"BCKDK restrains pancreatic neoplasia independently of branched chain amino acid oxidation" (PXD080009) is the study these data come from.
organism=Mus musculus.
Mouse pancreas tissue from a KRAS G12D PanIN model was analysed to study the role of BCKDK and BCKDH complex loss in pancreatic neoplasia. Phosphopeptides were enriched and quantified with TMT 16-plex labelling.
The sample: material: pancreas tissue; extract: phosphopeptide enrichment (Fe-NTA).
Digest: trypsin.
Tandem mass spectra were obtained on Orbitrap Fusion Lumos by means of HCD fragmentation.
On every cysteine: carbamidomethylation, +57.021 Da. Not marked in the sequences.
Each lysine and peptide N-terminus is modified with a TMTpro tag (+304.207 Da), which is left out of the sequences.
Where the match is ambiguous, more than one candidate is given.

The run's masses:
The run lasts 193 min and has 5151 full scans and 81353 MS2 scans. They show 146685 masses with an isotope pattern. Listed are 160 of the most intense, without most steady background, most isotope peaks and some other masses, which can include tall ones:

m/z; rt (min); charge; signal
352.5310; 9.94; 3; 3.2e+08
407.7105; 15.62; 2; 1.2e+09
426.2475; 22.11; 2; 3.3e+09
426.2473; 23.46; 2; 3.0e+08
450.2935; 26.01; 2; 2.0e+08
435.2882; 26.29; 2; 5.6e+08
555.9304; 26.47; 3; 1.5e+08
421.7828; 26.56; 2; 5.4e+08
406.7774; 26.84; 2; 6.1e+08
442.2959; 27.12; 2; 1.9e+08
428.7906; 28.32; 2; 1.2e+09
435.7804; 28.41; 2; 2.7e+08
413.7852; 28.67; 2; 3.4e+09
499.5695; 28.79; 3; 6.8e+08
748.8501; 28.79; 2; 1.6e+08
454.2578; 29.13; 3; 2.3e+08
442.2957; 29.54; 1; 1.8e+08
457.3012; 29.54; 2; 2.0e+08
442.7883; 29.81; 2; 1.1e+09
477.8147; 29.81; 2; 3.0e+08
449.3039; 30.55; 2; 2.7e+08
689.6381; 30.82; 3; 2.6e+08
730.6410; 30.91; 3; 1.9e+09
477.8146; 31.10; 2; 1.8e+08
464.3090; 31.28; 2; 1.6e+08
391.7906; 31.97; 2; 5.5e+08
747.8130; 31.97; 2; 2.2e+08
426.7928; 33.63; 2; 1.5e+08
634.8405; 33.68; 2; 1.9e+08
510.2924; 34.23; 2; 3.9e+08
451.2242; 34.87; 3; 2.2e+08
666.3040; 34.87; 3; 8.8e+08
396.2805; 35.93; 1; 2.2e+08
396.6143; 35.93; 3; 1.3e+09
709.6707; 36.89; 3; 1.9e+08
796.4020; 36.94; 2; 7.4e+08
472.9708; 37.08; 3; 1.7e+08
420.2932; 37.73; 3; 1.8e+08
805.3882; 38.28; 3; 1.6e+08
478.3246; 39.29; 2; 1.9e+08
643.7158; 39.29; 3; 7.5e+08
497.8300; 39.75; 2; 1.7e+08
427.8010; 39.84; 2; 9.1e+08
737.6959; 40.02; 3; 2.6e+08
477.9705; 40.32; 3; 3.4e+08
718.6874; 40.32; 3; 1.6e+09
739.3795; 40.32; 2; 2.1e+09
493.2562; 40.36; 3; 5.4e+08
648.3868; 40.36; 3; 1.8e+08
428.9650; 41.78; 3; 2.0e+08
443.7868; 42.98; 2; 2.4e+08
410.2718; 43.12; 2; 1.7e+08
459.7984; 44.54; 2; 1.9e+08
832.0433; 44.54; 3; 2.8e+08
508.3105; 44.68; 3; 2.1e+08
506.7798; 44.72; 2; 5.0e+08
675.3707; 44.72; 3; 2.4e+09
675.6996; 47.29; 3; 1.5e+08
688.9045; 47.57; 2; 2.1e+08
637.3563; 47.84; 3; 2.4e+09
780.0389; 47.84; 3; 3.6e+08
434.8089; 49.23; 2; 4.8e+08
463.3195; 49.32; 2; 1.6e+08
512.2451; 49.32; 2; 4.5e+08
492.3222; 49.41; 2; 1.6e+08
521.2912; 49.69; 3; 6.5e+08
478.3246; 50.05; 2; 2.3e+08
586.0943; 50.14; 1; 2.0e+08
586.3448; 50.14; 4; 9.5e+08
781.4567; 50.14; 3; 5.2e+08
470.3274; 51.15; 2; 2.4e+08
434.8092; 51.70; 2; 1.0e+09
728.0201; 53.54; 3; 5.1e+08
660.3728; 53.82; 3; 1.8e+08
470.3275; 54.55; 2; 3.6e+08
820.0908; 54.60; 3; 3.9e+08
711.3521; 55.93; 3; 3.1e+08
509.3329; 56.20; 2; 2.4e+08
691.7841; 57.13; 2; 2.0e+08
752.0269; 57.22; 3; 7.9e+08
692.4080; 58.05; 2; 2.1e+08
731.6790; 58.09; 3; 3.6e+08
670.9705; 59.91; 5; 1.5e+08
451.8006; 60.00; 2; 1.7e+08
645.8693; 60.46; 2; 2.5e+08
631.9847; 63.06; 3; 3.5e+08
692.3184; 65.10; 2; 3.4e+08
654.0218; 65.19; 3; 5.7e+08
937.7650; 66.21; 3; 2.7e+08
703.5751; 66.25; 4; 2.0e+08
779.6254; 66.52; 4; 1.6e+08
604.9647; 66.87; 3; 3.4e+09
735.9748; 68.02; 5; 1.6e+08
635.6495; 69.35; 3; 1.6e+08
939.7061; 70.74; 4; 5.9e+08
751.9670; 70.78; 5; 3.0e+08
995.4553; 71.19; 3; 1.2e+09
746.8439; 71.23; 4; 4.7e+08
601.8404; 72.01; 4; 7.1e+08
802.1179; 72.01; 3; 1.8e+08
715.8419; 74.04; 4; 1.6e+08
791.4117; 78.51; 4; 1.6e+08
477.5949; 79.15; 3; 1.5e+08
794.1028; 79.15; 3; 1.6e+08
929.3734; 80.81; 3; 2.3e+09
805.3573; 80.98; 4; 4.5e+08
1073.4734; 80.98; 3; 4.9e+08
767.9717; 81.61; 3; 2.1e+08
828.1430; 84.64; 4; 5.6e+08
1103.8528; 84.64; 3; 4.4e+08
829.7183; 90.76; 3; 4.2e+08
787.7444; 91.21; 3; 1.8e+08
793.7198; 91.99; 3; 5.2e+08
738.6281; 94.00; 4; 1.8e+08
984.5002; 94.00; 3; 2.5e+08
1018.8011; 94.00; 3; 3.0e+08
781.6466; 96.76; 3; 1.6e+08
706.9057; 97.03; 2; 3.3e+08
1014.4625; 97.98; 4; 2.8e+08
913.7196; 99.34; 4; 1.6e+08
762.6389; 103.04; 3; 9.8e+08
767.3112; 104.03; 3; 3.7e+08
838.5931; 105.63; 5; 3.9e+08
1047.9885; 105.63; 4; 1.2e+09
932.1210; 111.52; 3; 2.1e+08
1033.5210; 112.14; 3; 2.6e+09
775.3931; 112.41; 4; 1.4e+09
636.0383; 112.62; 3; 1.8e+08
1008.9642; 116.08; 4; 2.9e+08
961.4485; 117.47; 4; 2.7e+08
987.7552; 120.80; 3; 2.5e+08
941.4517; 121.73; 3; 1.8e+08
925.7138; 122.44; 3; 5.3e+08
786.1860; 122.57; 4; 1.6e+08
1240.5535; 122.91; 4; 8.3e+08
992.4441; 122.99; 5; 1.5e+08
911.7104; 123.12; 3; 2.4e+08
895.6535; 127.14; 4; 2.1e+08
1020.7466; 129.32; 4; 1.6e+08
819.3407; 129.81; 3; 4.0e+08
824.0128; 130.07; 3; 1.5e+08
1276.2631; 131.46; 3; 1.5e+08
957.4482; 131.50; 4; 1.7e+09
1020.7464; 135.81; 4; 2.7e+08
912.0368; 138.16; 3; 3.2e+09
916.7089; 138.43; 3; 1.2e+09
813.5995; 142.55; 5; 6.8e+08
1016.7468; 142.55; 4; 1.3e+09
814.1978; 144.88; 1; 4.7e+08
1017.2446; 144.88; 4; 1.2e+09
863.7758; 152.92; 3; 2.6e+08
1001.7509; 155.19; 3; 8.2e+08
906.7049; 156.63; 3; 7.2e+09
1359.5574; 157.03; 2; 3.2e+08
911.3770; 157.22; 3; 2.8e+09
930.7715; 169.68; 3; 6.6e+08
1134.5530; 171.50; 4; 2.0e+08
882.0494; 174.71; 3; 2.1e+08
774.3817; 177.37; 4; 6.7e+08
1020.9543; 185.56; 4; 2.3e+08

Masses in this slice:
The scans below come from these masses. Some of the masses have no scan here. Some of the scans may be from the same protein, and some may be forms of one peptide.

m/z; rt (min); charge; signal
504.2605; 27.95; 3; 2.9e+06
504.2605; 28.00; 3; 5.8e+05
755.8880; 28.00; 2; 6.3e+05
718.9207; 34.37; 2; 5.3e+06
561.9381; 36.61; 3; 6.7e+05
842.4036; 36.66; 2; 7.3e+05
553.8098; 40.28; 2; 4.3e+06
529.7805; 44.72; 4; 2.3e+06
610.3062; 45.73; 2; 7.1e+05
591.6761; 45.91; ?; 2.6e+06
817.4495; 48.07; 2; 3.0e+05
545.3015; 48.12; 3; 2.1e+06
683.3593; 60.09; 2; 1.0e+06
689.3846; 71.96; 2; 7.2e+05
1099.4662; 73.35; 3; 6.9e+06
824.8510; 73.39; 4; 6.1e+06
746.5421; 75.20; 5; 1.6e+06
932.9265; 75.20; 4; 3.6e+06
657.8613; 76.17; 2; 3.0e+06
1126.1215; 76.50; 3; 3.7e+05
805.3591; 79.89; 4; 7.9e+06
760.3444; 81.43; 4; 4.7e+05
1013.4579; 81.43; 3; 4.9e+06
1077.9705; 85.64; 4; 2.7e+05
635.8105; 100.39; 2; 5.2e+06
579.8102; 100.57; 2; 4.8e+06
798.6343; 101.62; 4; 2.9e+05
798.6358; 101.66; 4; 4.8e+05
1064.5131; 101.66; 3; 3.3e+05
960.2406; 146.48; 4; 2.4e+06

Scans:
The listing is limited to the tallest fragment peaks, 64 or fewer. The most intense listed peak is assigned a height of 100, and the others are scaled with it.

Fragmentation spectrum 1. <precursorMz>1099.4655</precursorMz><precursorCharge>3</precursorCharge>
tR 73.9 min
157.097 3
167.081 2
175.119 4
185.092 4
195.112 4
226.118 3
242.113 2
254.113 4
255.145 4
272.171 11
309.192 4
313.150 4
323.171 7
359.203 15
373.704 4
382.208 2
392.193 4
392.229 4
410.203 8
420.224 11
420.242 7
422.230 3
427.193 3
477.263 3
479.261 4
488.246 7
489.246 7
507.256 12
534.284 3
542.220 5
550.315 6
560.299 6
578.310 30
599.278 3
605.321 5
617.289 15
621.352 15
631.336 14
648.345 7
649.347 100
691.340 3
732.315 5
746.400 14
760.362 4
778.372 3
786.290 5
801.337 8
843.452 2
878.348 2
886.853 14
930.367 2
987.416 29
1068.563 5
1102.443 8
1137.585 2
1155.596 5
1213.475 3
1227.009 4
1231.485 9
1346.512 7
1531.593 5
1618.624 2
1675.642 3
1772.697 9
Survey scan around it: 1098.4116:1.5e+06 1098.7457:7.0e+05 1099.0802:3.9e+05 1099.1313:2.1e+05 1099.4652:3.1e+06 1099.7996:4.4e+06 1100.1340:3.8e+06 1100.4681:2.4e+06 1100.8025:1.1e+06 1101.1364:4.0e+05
Best candidate: DGTAPPPQSPSSPGSGQDEDWS[Phospho]DEESPR (99%)
Protein: Protein kinase C and casein kinase II substrate protein 3 (Pacsin3, Q99JB8)
Ions assigned: 157.097 int(SP-CO); 167.081 int(SP-H2O); 175.119 y1+; 185.092 int(SP); 195.112 int(PP); 226.118 int(PQ); 242.113 int(SPG); 255.145 y2-NH3+; 272.171 y2+; 313.150 int(PQS); 323.171 int(PPQ); 359.203 y3+; 410.203 int(PPQS); 420.224 int(PPPQ); 420.242 b1+; 427.193 int(PGSGQ); 477.263 b2+; 488.246 y4+; 507.256 int(PPPQS); 542.220 int(PGSGQD); 550.315 a3+; 560.299 b3-H2O+; 578.310 b3+; 599.278 y5-H2O+; 617.289 y5+; 621.352 a4+; 631.336 b4-H2O+; 649.347 b4+; 732.315 y6+; 746.400 b5+; 801.337 y7-H3PO4+; 843.452 b6+; 886.853 y16-H3PO4++; 930.367 y17-H3PO4++; 987.416 y8-H3PO4+; 1068.563 b8+; 1102.443 y9-H3PO4+; 1137.585 b9-H2O+; 1155.596 b9+; 1227.009 y23-H3PO4++; 1231.485 y10-H3PO4+; 1346.512 y11-H3PO4+; 1531.593 y13-H3PO4+; 1618.624 y14-H3PO4+; 1675.642 y15-H3PO4+; 1772.697 y16-H3PO4+

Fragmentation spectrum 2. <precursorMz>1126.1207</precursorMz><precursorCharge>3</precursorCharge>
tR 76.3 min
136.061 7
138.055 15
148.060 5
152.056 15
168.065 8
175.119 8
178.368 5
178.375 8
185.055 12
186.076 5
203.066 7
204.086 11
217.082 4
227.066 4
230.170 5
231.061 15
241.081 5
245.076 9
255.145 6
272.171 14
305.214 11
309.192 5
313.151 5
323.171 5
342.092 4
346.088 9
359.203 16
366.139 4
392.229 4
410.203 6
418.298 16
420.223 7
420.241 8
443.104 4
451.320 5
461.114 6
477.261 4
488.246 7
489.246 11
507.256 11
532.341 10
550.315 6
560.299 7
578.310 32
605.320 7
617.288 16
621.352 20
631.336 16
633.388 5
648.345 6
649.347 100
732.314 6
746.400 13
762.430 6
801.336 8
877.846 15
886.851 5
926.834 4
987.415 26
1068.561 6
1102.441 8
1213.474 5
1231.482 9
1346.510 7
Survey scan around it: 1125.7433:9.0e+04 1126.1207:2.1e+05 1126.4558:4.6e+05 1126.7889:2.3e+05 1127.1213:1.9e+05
Compared with scan 1, this peptide measures about 79.97 Da heavier. Recurring here: scan 1's b5+, b8+, y1+, y2+, y3+, y4+, y5+ and y6+.
Best candidate: DGTAPPPQS[Phospho]PSSPGSGQDEDWS[Phospho]DEESPR (50%); or DGTAPPPQSPSS[Phospho]PGSGQDEDWS[Phospho]DEESPR (35%); or DGTAPPPQSPS[Phospho]SPGSGQDEDWS[Phospho]DEESPR (5%); or DGTAPPPQSPSSPGS[Phospho]GQDEDWS[Phospho]DEESPR (5%)
The doubt is over which residue is modified.
Protein: Protein kinase C and casein kinase II substrate protein 3 (Pacsin3, Q99JB8)
Ions assigned (best match): 175.119 y1+; 217.082 int(ES); 227.066 int(DE-H2O); 245.076 int(DE); 255.145 y2-NH3+; 272.171 y2+; 305.214 intact tag; 323.171 int(PPQ); 359.203 y3+; 420.223 int(PPPQ); 420.241 b1+; 477.261 b2+; 488.246 y4+; 550.315 a3+; 560.299 b3-H2O+; 578.310 b3+; 617.288 y5+; 621.352 a4+; 631.336 b4-H2O+; 649.347 b4+; 732.314 y6+; 746.400 b5+; 801.336 y7-H3PO4+; 886.851 y16-H3PO4++; 926.834 y16-H2O++; 987.415 y8-H3PO4+; 1068.561 b8+; 1102.441 y9-H3PO4+; 1231.482 y10-H3PO4+; 1346.510 y11-H3PO4+

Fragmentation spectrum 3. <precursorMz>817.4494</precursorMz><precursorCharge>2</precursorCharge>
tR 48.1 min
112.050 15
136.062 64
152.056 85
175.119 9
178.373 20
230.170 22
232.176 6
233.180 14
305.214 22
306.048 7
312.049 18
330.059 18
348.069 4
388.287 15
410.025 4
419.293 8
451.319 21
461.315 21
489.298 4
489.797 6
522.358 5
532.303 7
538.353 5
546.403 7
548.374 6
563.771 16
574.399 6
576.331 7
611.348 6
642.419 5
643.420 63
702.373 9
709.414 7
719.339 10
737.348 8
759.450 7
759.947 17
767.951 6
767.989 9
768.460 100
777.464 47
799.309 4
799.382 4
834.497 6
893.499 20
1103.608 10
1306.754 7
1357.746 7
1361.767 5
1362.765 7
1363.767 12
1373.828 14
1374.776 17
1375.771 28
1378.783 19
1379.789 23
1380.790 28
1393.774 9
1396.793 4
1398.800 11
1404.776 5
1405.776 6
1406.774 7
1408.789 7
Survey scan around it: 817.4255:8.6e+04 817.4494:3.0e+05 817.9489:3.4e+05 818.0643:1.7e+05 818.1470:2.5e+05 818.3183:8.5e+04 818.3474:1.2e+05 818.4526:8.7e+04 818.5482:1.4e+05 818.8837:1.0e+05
Best candidate: RLS[Phospho]PSGNSK (99%)
Protein: Aprataxin and PNK-like factor (Aplf, Q9D842)
Ions assigned: 305.214 intact tag; 451.319 y1+; 461.315 b1+; 538.353 y2+; 546.403 a2+; 574.399 b2+; 643.420 b3-H3PO4+; 709.414 y4+; 768.460 parent-H3PO4++; 893.499 y6+

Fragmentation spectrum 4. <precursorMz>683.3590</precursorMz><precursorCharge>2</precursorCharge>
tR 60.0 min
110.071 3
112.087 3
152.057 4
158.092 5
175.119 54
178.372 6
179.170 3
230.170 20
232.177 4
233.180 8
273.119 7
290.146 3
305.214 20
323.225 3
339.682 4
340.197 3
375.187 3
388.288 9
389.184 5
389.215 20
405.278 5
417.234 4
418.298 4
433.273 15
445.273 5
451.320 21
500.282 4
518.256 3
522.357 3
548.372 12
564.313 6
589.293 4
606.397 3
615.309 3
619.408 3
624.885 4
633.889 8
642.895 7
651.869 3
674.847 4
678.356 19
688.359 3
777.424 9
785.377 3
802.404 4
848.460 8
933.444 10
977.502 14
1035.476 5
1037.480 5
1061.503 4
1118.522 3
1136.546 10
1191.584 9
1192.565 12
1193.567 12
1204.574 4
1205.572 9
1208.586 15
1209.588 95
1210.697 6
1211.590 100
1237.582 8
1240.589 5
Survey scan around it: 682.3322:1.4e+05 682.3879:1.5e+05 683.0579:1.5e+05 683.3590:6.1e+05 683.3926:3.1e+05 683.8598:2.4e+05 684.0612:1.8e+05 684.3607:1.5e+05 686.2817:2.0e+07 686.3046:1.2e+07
Best candidate: QMNVAEVDR (99%)
Protein: Small ribosomal subunit protein eS21 (Rps21, Q9CQR2)
Ions assigned: 112.087 R-NH3 immonium; 158.092 y1-NH3+; 175.119 y1+; 273.119 y2-NH3+; 290.146 y2+; 305.214 intact tag; 389.215 y3+; 405.278 a1+; 433.273 b1+; 518.256 y4+; 564.313 b2+; 589.293 y5+; 674.847 parent-NH3++; 678.356 b3+; 688.359 y6+; 777.424 b4+; 785.377 y7-NH3+; 802.404 y7+; 848.460 b5+; 933.444 y8+; 977.502 b6+

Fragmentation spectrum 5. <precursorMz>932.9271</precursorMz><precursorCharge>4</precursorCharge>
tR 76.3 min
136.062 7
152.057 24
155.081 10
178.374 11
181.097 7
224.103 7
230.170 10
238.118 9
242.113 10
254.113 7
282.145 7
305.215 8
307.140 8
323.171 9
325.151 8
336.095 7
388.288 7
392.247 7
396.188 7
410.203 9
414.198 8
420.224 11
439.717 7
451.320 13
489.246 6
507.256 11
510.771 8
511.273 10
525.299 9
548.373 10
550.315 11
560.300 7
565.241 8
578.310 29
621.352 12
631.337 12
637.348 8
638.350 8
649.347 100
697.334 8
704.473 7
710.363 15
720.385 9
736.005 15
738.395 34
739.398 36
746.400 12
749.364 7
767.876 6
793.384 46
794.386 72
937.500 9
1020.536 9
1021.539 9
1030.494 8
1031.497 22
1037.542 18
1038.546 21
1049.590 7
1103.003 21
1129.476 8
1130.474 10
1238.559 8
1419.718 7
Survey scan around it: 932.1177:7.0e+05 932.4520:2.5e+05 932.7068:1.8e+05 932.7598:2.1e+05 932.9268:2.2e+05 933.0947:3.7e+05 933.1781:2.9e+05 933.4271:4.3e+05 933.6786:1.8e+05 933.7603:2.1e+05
Relative to scan 1, the neutral mass is about 432.30 Da heavier. The peaks in common include scan 1's b3+, b4+ and b5+. Moved by the same mass: scan 1's y2+ to 704.473 (y3+ here), y5+ to 1049.590 (y6+ here).
Best candidate: DGTAPPPQSPSSPGSGQDEDWS[Phospho]DEESPRK (90%)
Protein: Protein kinase C and casein kinase II substrate protein 3 (Pacsin3, Q99JB8)
Ions assigned: 224.103 int(SPG-H2O); 242.113 int(SPG); 305.215 intact tag; 323.171 int(PPQ); 392.247 a1+; 410.203 int(PPQS); 420.224 int(PPPQ); 451.320 y1+; 507.256 int(PPPQS); 525.299 y6++; 550.315 a3+; 560.300 b3-H2O+; 578.310 b3+; 621.352 a4+; 631.337 b4-H2O+; 649.347 b4+; 704.473 y3+; 710.363 y9-H3PO4++; 746.400 b5+; 767.876 y10-H3PO4++; 1049.590 y6+; 1103.003 y17-H3PO4++; 1238.559 y20-H3PO4++; 1419.718 y9-H3PO4+

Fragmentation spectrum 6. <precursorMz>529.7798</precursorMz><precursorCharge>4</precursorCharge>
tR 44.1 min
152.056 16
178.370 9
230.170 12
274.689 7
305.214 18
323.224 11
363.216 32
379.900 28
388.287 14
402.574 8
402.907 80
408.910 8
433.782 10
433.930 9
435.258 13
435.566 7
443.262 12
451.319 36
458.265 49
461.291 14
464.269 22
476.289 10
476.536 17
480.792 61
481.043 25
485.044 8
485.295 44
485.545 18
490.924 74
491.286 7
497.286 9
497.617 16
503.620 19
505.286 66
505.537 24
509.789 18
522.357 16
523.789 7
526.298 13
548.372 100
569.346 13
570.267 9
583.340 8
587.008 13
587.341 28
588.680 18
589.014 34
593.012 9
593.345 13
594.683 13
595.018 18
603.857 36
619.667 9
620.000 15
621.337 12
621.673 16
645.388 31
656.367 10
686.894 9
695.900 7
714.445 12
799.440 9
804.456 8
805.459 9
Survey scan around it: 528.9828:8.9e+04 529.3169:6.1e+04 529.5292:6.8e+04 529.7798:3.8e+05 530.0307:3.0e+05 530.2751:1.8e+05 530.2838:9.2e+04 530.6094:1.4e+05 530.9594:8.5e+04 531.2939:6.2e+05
Best candidate: KERDS[Phospho]PS[Phospho]PK (45%)
Protein: Pre-mRNA-splicing factor CWC25 homolog (Cwc25, Q9DBF7), if the peptide is right
Ions assigned: 274.689 y2++; 305.214 intact tag; 379.900 b4+++; 433.782 b2++; 435.566 b5+++; 451.319 y1+; 505.286 parent-H3PO4++++; 505.537 parent-H3PO4++++ 13C; 548.372 y2+; 569.346 b4++; 603.857 b5-H3PO4++; 714.445 y4-H3PO4+

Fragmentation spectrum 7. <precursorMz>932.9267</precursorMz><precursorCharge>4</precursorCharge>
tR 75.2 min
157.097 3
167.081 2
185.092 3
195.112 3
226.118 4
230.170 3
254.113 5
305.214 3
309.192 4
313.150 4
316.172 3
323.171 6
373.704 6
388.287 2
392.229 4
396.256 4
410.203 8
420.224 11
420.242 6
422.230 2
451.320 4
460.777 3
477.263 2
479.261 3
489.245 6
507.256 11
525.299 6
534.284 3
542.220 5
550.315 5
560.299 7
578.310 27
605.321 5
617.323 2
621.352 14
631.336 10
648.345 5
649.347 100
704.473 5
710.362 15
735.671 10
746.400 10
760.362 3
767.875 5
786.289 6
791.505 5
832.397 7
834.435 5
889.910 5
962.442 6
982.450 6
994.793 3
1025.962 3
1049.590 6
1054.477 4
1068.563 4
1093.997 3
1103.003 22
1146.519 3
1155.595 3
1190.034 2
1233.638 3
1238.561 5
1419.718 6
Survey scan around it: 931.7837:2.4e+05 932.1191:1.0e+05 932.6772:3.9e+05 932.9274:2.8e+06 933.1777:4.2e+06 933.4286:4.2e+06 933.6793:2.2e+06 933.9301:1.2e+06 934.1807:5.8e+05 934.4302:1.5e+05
The same precursor as scan 5. Shared peaks include that scan's b3+, b4+, b5+, y1+, y3+, y6+ and y6++.
Best candidate: DGTAPPPQSPSSPGSGQDEDWS[Phospho]DEESPRK (99%)
Protein: Protein kinase C and casein kinase II substrate protein 3 (Pacsin3, Q99JB8)
Ions assigned: 157.097 int(SP-CO); 167.081 int(SP-H2O); 185.092 int(SP); 195.112 int(PP); 226.118 int(PQ); 305.214 intact tag; 313.150 int(PQS); 323.171 int(PPQ); 396.256 y4++; 410.203 int(PPQS); 420.224 int(PPPQ); 420.242 b1+; 451.320 y1+; 460.777 y5++; 477.263 b2+; 507.256 int(PPPQS); 525.299 y6++; 542.220 int(PGSGQD); 550.315 a3+; 560.299 b3-H2O+; 578.310 b3+; 617.323 y8-H3PO4++; 621.352 a4+; 631.336 b4-H2O+; 649.347 b4+; 704.473 y3+; 710.362 y9-H3PO4++; 746.400 b5+; 767.875 y10-H3PO4++; 791.505 y4+; 832.397 y11-H3PO4++; 889.910 y12-H3PO4++; 982.450 y14-H3PO4++; 1025.962 y15-H3PO4++; 1049.590 y6+; 1054.477 y16-H3PO4++; 1068.563 b8+; 1103.003 y17-H3PO4++; 1146.519 y18-H3PO4++; 1155.595 b9+; 1190.034 y19-H3PO4++; 1233.638 y8-H3PO4+; 1238.561 y20-H3PO4++; 1419.718 y9-H3PO4+

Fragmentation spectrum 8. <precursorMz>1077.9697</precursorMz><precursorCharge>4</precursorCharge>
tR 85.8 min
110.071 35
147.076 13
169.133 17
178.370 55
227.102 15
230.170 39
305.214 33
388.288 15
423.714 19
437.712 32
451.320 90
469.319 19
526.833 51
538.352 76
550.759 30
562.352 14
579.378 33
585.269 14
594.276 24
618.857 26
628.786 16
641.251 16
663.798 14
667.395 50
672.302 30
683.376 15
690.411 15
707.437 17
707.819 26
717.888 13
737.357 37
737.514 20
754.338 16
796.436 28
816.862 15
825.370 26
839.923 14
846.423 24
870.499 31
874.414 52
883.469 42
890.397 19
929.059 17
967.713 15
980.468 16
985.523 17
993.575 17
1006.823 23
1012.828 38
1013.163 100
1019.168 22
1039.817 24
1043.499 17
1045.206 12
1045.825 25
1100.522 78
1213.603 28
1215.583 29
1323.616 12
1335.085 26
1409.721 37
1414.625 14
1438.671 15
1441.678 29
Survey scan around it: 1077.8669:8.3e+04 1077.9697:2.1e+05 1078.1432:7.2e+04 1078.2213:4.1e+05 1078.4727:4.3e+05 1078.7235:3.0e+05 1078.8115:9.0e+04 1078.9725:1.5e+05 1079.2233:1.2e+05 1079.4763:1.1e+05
Best candidate: SQGCHPES[Phospho]SSAPSS[Phospho]PDALHTDTADPVLGCSEESK (35%); or SQGCHPESS[Phospho]SAPSS[Phospho]PDALHTDTADPVLGCSEESK (25%); or SQGCHPES[Phospho]SSAPS[Phospho]SPDALHTDTADPVLGCSEESK (5%); or SQGCHPESS[Phospho]SAPS[Phospho]SPDALHTDTADPVLGCSEESK (5%)
The doubt is over which residue is modified.
Protein: Aprataxin and PNK-like factor (Aplf, Q9D842), if the peptide is right
Ions assigned (best match): 110.071 H immonium; 227.102 int(PE); 305.214 intact tag; 437.712 b5++; 451.320 y1+; 538.352 y2+; 550.759 b7++; 585.269 b8-H3PO4++; 628.786 b9-H3PO4++; 667.395 y3+; 672.302 b10-H3PO4++; 707.819 b11-H3PO4++; 737.357 b4+; 796.436 y4+; 839.923 y13-H2O++; 846.423 a5+; 874.414 b5+; 883.469 y5+; 1043.499 y6+; 1213.603 y8+; 1409.721 y10+; 1414.625 b11-H3PO4+

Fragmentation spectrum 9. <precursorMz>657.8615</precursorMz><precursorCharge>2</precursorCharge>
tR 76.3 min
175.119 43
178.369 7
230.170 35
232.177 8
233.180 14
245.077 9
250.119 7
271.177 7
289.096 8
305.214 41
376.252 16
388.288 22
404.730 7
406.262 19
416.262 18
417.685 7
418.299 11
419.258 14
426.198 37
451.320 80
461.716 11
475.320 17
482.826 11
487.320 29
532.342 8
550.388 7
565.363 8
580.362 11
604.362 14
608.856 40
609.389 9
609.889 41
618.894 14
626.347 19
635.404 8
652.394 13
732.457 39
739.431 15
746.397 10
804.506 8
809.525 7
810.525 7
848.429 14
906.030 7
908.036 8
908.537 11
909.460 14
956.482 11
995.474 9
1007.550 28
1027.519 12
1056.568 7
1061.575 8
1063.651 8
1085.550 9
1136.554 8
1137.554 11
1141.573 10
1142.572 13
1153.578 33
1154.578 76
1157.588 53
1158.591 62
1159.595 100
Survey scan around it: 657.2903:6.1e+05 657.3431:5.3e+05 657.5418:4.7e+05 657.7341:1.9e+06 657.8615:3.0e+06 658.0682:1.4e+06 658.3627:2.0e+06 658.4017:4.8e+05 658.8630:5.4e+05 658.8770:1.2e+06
Best candidate: TYGICGAIR (90%)
Protein: Small ribosomal subunit protein eS21 (Rps21, Q9CQR2)
Ions assigned: 175.119 y1+; 271.177 y2-NH3+; 305.214 intact tag; 406.262 b1+; 416.262 y4+; 626.347 b3+; 739.431 b4+; 746.397 y7+; 909.460 y8+; 956.482 b6+; 1027.519 b7+

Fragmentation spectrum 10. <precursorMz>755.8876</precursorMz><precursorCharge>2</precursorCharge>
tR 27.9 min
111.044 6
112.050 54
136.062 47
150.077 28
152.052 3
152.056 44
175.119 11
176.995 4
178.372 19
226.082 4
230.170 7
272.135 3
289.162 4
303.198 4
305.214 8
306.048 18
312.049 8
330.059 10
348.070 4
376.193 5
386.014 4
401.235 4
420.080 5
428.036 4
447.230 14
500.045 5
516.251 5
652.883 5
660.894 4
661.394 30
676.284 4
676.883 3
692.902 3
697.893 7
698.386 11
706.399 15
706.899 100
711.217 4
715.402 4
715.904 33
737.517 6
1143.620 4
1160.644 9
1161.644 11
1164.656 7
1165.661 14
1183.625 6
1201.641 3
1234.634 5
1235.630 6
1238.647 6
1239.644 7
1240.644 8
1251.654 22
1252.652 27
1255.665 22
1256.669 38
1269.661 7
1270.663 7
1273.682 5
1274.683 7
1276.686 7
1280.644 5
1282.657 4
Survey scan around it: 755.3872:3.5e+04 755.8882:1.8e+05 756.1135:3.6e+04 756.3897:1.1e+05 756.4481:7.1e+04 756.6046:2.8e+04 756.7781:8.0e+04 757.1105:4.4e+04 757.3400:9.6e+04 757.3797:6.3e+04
Best candidate: KCS[Phospho]ASNR (95%)
Protein: Small ribosomal subunit protein eS21 (Rps21, Q9CQR2)
Ions assigned: 175.119 y1+; 272.135 y2-NH3+; 289.162 y2+; 305.214 intact tag; 376.193 y3+; 447.230 y4+; 516.251 y5-H3PO4+; 676.284 y6-H3PO4+; 706.899 parent-H3PO4++; 737.517 b1+

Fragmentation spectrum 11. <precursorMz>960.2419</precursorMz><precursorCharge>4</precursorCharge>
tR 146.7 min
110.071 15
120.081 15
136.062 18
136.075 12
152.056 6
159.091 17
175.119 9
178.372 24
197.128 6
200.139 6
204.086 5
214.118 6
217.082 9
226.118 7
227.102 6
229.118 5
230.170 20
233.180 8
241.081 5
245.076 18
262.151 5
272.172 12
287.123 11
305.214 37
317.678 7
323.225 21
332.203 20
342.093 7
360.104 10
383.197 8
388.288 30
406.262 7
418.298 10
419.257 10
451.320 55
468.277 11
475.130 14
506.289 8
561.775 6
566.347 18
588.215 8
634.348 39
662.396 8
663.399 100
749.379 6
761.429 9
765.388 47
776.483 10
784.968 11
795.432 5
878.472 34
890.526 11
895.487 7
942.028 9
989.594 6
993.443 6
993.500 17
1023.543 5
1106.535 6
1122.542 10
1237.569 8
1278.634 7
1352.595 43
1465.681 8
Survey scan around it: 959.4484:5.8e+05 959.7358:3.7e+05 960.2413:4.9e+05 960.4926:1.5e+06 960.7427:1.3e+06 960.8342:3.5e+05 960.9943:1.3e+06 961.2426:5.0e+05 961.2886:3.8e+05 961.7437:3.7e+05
Best candidate: NSQMLDEDDILSEMQKS[Phospho]PVVNLPDK (70%); or NSQMLDEDDILS[Phospho]EMQKSPVVNLPDK (25%)
The doubt is over which residue is modified.
Protein: Aprataxin and PNK-like factor (Aplf, Q9D842)
Ions assigned (best match): 197.128 int(PV); 214.118 int(VN); 217.082 int(SE); 229.118 int(LD); 245.076 int(DE); 305.214 intact tag; 332.203 y3++; 342.093 int(DED-H2O); 360.104 int(DED); 419.257 b1+; 451.320 y1+; 475.130 int(DEDD); 506.289 b2+; 566.347 y2+; 634.348 b3+; 663.399 y3+; 765.388 b4+; 776.483 y4+; 878.472 b5+; 890.526 y5+; 989.594 y6+; 993.500 b6+; 1122.542 b7+; 1237.569 b8+; 1352.595 b9+; 1465.681 b10+

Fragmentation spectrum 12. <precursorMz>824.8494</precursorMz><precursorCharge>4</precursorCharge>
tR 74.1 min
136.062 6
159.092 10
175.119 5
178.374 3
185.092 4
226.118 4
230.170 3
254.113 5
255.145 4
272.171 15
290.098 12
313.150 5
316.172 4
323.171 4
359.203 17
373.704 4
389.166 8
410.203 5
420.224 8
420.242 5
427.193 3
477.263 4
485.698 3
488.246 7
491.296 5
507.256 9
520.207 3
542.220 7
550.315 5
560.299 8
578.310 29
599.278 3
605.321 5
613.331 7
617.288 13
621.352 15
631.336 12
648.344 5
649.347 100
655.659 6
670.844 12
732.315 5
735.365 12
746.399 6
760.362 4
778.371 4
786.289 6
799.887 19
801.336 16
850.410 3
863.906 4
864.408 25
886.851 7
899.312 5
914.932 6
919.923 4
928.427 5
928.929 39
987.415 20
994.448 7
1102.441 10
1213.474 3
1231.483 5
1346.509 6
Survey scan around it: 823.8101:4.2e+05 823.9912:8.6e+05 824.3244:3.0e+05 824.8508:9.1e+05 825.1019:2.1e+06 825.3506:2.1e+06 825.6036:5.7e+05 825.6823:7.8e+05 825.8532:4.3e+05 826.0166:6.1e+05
Same neutral mass as scan 1, in a different charge state and at about the same time. Shared peaks include that scan's b4+, b5+, y1+, y2+, y3+, y4+, y5+ and y6+.
Best candidate: DGTAPPPQSPSSPGSGQDEDWS[Phospho]DEESPR (99%)
Protein: Protein kinase C and casein kinase II substrate protein 3 (Pacsin3, Q99JB8)
Ions assigned: 159.092 W immonium; 175.119 y1+; 185.092 int(SP); 226.118 int(PQ); 255.145 y2-NH3+; 272.171 y2+; 313.150 int(PQS); 323.171 int(PPQ); 359.203 y3+; 410.203 int(PPQS); 420.224 int(PPPQ); 420.242 b1+; 427.193 int(PGSGQ); 477.263 b2+; 488.246 y4+; 507.256 int(PPPQS); 542.220 int(PGSGQD); 550.315 a3+; 560.299 b3-H2O+; 578.310 b3+; 599.278 y5-H2O+; 617.288 y5+; 621.352 a4+; 631.336 b4-H2O+; 649.347 b4+; 732.315 y6+; 746.399 b5+; 801.336 y7-H3PO4+; 886.851 y16-H3PO4++; 899.312 y7+; 987.415 y8-H3PO4+; 1102.441 y9-H3PO4+; 1231.483 y10-H3PO4+; 1346.509 y11-H3PO4+

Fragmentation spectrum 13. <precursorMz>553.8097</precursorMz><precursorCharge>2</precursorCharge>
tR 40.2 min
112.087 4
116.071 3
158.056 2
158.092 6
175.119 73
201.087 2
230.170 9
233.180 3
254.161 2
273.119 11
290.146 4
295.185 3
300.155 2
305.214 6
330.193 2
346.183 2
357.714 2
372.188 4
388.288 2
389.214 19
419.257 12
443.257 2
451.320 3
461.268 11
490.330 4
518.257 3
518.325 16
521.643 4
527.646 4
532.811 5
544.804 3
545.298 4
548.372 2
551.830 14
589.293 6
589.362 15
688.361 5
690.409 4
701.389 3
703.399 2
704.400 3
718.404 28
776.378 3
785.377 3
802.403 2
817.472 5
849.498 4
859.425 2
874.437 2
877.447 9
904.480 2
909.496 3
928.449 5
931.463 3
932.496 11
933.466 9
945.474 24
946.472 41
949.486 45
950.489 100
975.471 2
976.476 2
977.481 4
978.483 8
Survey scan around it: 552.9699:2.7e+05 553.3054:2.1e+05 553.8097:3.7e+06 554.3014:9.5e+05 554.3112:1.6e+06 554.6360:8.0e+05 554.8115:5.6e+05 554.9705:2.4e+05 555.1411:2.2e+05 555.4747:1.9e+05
Compared with scan 4, the neutral mass is about 259.10 Da lighter. Shared peaks include that scan's y1+, y2+, y3+, y4+, y5+ and y6+. Shifted by that mass: scan 4's b3+ to 419.257 (b1+ here), b4+ to 518.325 (b2+ here), b5+ to 589.362 (b3+ here), b6+ to 718.404 (b4+ here).
Best candidate: NVAEVDR (99%)
Protein: Small ribosomal subunit protein eS21 (Rps21, Q9CQR2)
Ions assigned: 112.087 R-NH3 immonium; 158.092 y1-NH3+; 175.119 y1+; 273.119 y2-NH3+; 290.146 y2+; 300.155 int(VAE); 305.214 intact tag; 372.188 y3-NH3+; 389.214 y3+; 419.257 b1+; 490.330 a2+; 518.257 y4+; 518.325 b2+; 544.804 parent-H2O++; 545.298 parent-NH3++; 589.293 y5+; 589.362 b3+; 688.361 y6+; 690.409 a4+; 718.404 b4+; 817.472 b5+; 932.496 b6+

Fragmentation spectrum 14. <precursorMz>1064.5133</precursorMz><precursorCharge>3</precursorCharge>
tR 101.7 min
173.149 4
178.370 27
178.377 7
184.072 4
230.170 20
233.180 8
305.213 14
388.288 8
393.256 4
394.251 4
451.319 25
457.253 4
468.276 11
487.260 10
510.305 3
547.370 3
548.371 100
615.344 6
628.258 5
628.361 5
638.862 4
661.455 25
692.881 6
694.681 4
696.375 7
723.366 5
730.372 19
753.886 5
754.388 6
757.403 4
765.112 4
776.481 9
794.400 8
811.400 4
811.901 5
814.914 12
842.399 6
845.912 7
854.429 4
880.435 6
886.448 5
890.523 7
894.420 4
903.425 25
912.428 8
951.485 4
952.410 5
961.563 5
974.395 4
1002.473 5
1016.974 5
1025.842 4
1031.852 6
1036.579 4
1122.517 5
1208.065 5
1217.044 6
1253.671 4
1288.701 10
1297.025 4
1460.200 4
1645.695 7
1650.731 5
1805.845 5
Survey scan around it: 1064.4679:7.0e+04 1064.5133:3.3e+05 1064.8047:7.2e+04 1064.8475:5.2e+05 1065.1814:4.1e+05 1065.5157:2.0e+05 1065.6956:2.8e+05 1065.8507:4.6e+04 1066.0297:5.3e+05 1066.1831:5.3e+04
Best candidate: YFDNKDDDS[Phospho]DPETANDLPK (99%)
Protein: Zinc finger protein 639 (Znf639, Q99KZ6)
Ions assigned: 305.213 intact tag; 451.319 y1+; 468.276 b1+; 548.371 y2+; 615.344 b2+; 628.258 int(PETAND); 638.862 b5++; 661.455 y3+; 696.375 b6++; 730.372 b3+; 753.886 b7++; 754.388 b7++ 13C; 776.481 y4+; 794.400 y12-H3PO4++; 811.400 b8++; 811.901 b8++ 13C; 845.912 b9-H3PO4++; 890.523 y5+; 903.425 b10-H3PO4++; 952.410 b10++; 961.563 y6+; 1031.852 parent-H3PO4+++; 1217.044 b16-H3PO4++; 1288.701 y9+; 1805.845 b10-H3PO4+

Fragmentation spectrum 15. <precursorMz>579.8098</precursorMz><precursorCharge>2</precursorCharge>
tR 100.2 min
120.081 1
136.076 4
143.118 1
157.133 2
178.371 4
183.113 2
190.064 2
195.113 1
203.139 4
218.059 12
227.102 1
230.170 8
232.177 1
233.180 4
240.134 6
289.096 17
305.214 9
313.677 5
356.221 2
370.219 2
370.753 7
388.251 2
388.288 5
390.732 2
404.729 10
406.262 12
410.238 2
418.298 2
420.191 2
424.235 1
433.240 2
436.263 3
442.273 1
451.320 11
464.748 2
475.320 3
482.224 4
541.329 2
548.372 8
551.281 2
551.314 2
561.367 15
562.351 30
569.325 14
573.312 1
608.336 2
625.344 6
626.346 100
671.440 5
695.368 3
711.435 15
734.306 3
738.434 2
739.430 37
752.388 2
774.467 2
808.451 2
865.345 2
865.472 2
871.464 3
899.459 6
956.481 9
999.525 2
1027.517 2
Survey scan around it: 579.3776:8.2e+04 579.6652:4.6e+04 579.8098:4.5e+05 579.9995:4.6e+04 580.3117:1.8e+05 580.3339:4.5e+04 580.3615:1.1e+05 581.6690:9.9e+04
Relative to scan 9, this peptide measures about 156.10 Da lighter. The peaks in common include that scan's b1+, b3+, b4+, b6+ and b7+.
Best candidate: TYGICGAI (99%)
Protein: Small ribosomal subunit protein eS21 (Rps21, Q9CQR2)
Ions assigned: 136.076 Y immonium; 190.064 int(CG-CO); 203.139 y2+; 218.059 int(CG); 289.096 int(CGA); 305.214 intact tag; 406.262 b1+; 420.191 y4+; 541.329 a2+; 551.314 b2-H2O+; 569.325 b2+; 608.336 b3-H2O+; 626.346 b3+; 711.435 a4+; 739.430 b4+; 871.464 a5+; 899.459 b5+; 956.481 b6+; 999.525 a7+; 1027.517 b7+

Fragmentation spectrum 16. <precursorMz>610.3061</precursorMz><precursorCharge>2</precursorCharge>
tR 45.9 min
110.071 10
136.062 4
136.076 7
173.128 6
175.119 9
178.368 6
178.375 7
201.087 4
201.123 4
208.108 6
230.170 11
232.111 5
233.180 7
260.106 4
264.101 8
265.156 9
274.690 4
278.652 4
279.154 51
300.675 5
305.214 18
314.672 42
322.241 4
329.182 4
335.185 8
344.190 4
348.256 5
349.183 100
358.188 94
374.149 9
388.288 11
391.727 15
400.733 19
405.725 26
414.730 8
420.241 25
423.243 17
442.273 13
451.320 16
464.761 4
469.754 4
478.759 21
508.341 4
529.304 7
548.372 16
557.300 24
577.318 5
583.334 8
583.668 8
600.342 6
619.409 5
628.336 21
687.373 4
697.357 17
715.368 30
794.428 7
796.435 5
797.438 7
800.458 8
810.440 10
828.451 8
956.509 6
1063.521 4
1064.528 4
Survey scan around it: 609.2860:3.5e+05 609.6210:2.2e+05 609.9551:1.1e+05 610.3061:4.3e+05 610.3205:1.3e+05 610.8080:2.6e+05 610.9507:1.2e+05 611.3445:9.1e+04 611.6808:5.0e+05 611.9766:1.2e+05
Best candidate: DHASIQMN (98%)
Protein: Small ribosomal subunit protein eS21 (Rps21, Q9CQR2)
Ions assigned: 110.071 H immonium; 173.128 int(SI-CO); 201.123 int(SI); 232.111 int(QM-CO); 260.106 int(QM); 264.101 y2+; 305.214 intact tag; 329.182 int(SIQ); 349.183 b4-H2O++; 358.188 b4++; 374.149 y3-H2O+; 405.725 b5-H2O++; 414.730 b5++; 420.241 b1+; 469.754 b6-H2O++; 478.759 b6++; 529.304 a2+; 557.300 b2+; 600.342 a3+; 628.336 b3+; 687.373 a4+; 697.357 b4-H2O+; 715.368 b4+; 800.458 a5+; 810.440 b5-H2O+; 828.451 b5+; 956.509 b6+

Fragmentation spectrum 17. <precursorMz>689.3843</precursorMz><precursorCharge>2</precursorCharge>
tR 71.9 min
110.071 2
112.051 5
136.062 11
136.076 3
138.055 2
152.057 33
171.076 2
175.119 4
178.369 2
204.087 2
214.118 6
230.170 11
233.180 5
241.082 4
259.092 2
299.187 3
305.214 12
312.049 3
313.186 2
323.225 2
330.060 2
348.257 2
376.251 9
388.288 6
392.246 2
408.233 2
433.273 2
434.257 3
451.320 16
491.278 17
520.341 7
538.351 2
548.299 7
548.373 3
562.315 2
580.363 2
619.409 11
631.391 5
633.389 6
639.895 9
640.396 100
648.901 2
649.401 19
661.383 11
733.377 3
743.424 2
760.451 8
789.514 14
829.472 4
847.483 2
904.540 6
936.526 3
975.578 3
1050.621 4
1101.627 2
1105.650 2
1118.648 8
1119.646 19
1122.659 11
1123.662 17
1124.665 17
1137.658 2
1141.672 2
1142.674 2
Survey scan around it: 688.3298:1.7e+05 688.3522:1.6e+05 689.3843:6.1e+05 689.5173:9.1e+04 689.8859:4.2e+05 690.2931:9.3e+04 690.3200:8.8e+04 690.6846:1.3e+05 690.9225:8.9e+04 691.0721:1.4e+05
Best candidate: ADGIVS[Phospho]K (99%)
Protein: Small ribosomal subunit protein eS21 (Rps21, Q9CQR2)
Ions assigned: 305.214 intact tag; 348.257 a1+; 376.251 b1+; 451.320 y1+; 491.278 b2+; 520.341 y2-H3PO4+; 548.299 b3+; 619.409 y3-H3PO4+; 633.389 a4+; 640.396 parent-H3PO4++; 661.383 b4+; 760.451 b5+; 789.514 y5-H3PO4+; 829.472 b6-H3PO4+; 904.540 y6-H3PO4+

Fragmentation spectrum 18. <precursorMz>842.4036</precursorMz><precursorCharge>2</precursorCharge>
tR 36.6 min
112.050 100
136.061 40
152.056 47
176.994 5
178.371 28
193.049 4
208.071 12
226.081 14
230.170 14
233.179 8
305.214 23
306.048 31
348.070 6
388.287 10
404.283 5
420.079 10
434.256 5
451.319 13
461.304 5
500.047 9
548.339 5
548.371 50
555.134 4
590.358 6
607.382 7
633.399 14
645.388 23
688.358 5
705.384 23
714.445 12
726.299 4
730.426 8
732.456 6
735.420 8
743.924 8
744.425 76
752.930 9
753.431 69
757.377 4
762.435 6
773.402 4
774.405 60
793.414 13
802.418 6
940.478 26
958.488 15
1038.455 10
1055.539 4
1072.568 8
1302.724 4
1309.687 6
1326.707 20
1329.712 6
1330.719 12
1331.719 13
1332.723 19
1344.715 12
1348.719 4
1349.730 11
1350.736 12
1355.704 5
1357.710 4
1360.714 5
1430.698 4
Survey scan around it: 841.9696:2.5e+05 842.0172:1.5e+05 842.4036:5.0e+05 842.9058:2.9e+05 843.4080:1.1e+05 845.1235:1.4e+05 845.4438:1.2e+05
Best candidate: ERDS[Phospho]PS[Phospho]PK (99%)
Protein: Pre-mRNA-splicing factor CWC25 homolog (Cwc25, Q9DBF7)
Ions assigned: 305.214 intact tag; 434.256 b1+; 451.319 y1+; 548.371 y2+; 590.358 b2+; 688.358 b3-NH3+; 705.384 b3+; 714.445 y4-H3PO4+; 774.405 b4-H3PO4+; 793.414 parent-H3PO4++; 1038.455 b6-H3PO4+

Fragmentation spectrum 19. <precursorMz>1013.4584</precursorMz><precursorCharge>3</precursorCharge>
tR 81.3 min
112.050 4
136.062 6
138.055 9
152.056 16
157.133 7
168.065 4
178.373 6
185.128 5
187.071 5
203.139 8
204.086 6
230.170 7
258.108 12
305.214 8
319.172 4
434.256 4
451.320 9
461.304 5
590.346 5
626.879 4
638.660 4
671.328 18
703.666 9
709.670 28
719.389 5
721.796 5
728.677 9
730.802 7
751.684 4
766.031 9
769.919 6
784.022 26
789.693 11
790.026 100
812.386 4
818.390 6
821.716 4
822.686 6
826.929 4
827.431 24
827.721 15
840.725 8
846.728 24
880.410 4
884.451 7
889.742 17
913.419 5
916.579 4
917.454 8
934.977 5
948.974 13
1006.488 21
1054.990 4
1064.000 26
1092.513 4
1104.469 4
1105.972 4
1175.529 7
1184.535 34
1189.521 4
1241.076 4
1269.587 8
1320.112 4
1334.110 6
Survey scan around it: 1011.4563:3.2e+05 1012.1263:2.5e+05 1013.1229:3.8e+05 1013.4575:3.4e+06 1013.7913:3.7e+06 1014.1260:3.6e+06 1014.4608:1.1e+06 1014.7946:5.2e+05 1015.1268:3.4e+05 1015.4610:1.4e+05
Best candidate: EKREEEEDNEDDGS[Phospho]DLGEALA (99%)
Protein: Chromatin accessibility complex protein 1 (Chrac1, Q9JKP8)
Ions assigned: 185.128 y2-H2O+; 203.139 y2+; 258.108 int(GEA); 305.214 intact tag; 434.256 b1+; 769.919 b7++; 827.431 b8++; 884.451 b9++; 948.974 b10++; 1006.488 b11++; 1054.990 b12-H2O++; 1064.000 b12++; 1092.513 b13++; 1184.535 b15-H3PO4++; 1241.076 b16-H3PO4++; 1269.587 b17-H3PO4++; 1334.110 b18-H3PO4++

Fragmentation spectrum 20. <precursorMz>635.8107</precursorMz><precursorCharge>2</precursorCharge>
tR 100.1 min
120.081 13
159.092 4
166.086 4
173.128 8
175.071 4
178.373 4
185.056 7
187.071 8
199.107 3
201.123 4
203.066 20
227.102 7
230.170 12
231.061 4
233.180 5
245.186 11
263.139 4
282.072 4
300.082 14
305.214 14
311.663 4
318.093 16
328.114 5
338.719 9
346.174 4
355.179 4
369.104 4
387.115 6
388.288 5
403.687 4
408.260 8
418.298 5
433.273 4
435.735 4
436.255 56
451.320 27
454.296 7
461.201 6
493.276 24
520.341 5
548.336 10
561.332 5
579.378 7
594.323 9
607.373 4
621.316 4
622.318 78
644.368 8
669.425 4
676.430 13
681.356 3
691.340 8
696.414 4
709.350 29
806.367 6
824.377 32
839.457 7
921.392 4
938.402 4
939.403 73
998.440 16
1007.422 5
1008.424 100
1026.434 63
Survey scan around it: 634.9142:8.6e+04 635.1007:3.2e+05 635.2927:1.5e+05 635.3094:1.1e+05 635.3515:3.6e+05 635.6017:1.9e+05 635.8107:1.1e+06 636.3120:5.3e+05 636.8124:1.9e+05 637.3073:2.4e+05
Best candidate: MGESDDSIL (99%)
Protein: Small ribosomal subunit protein eS21 (Rps21, Q9CQR2)
Ions assigned: 173.128 int(SI-CO); 175.071 int(SD-CO); 185.056 int(SD-H2O); 187.071 int(GE); 201.123 int(SI); 203.066 int(SD); 231.061 int(DD); 245.186 y2+; 300.082 int(SDD-H2O); 305.214 intact tag; 318.093 int(SDD); 408.260 a1+; 436.255 b1+; 493.276 b2+; 594.323 a3+; 622.318 b3+; 681.356 a4+; 691.340 b4-H2O+; 709.350 b4+; 806.367 b5-H2O+; 824.377 b5+; 921.392 b6-H2O+; 939.403 b6+; 998.440 a7+; 1008.424 b7-H2O+; 1026.434 b7+

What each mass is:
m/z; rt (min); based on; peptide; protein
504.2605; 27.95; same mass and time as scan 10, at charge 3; KCS[Phospho]ASNR; Rps21
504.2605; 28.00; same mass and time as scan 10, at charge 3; KCS[Phospho]ASNR; Rps21
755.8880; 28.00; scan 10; KCS[Phospho]ASNR; Rps21
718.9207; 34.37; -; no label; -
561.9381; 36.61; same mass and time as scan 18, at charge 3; ERDS[Phospho]PS[Phospho]PK; Cwc25
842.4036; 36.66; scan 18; ERDS[Phospho]PS[Phospho]PK; Cwc25
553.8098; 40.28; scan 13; NVAEVDR; Rps21
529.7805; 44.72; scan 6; KERDS[Phospho]PS[Phospho]PK (only a guess); Cwc25, if the peptide is right
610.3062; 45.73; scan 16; DHASIQMN; Rps21
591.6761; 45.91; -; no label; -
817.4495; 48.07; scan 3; RLS[Phospho]PSGNSK; Aplf
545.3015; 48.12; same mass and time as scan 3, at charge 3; RLS[Phospho]PSGNSK; Aplf
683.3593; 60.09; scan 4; QMNVAEVDR; Rps21
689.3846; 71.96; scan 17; ADGIVS[Phospho]K; Rps21
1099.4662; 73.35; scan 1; DGTAPPPQSPSSPGSGQDEDWS[Phospho]DEESPR; Pacsin3
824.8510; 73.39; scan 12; DGTAPPPQSPSSPGSGQDEDWS[Phospho]DEESPR; Pacsin3
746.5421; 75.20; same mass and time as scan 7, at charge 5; DGTAPPPQSPSSPGSGQDEDWS[Phospho]DEESPRK; Pacsin3
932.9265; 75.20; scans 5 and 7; DGTAPPPQSPSSPGSGQDEDWS[Phospho]DEESPRK; Pacsin3
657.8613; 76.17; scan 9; TYGICGAIR; Rps21
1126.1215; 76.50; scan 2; DGTAPPPQS[Phospho]PSSPGSGQDEDWS[Phospho]DEESPR (site uncertain); Pacsin3
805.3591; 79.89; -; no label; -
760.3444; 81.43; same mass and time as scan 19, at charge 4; EKREEEEDNEDDGS[Phospho]DLGEALA; Chrac1
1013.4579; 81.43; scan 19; EKREEEEDNEDDGS[Phospho]DLGEALA; Chrac1
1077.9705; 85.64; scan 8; SQGCHPES[Phospho]SSAPSS[Phospho]PDALHTDTADPVLGCSEESK (only a guess); Aplf, if the peptide is right
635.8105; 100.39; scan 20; MGESDDSIL; Rps21
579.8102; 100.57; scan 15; TYGICGAI; Rps21
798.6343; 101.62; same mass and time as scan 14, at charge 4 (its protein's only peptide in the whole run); YFDNKDDDS[Phospho]DPETANDLPK; Znf639 (rests on one peptide)
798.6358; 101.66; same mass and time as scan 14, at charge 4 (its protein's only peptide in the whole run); YFDNKDDDS[Phospho]DPETANDLPK; Znf639 (rests on one peptide)
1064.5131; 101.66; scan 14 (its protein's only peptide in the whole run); YFDNKDDDS[Phospho]DPETANDLPK; Znf639 (rests on one peptide)
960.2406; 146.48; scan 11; NSQMLDEDDILSEMQKS[Phospho]PVVNLPDK (site uncertain); Aplf

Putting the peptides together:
- Scans 1, 2, 5, 7 and 12: 2 peptides of Protein kinase C and casein kinase II substrate protein 3 (Pacsin3, Q99JB8). These scans cover residues 333-361 of its 424 residues.
- Scans 3 and 11: 2 peptides of Aprataxin and PNK-like factor (Aplf, Q9D842). These scans cover residues 115-139 and 236-244 of its 499 residues. Scan 8 may belong here too.
- Scans 4, 9, 10, 13, 15, 16, 17 and 20: 8 peptides of Small ribosomal subunit protein eS21 (Rps21, Q9CQR2). These scans cover residues 16-22, 28-41, 52-60, 62-70 and 75-81 of its 83 residues.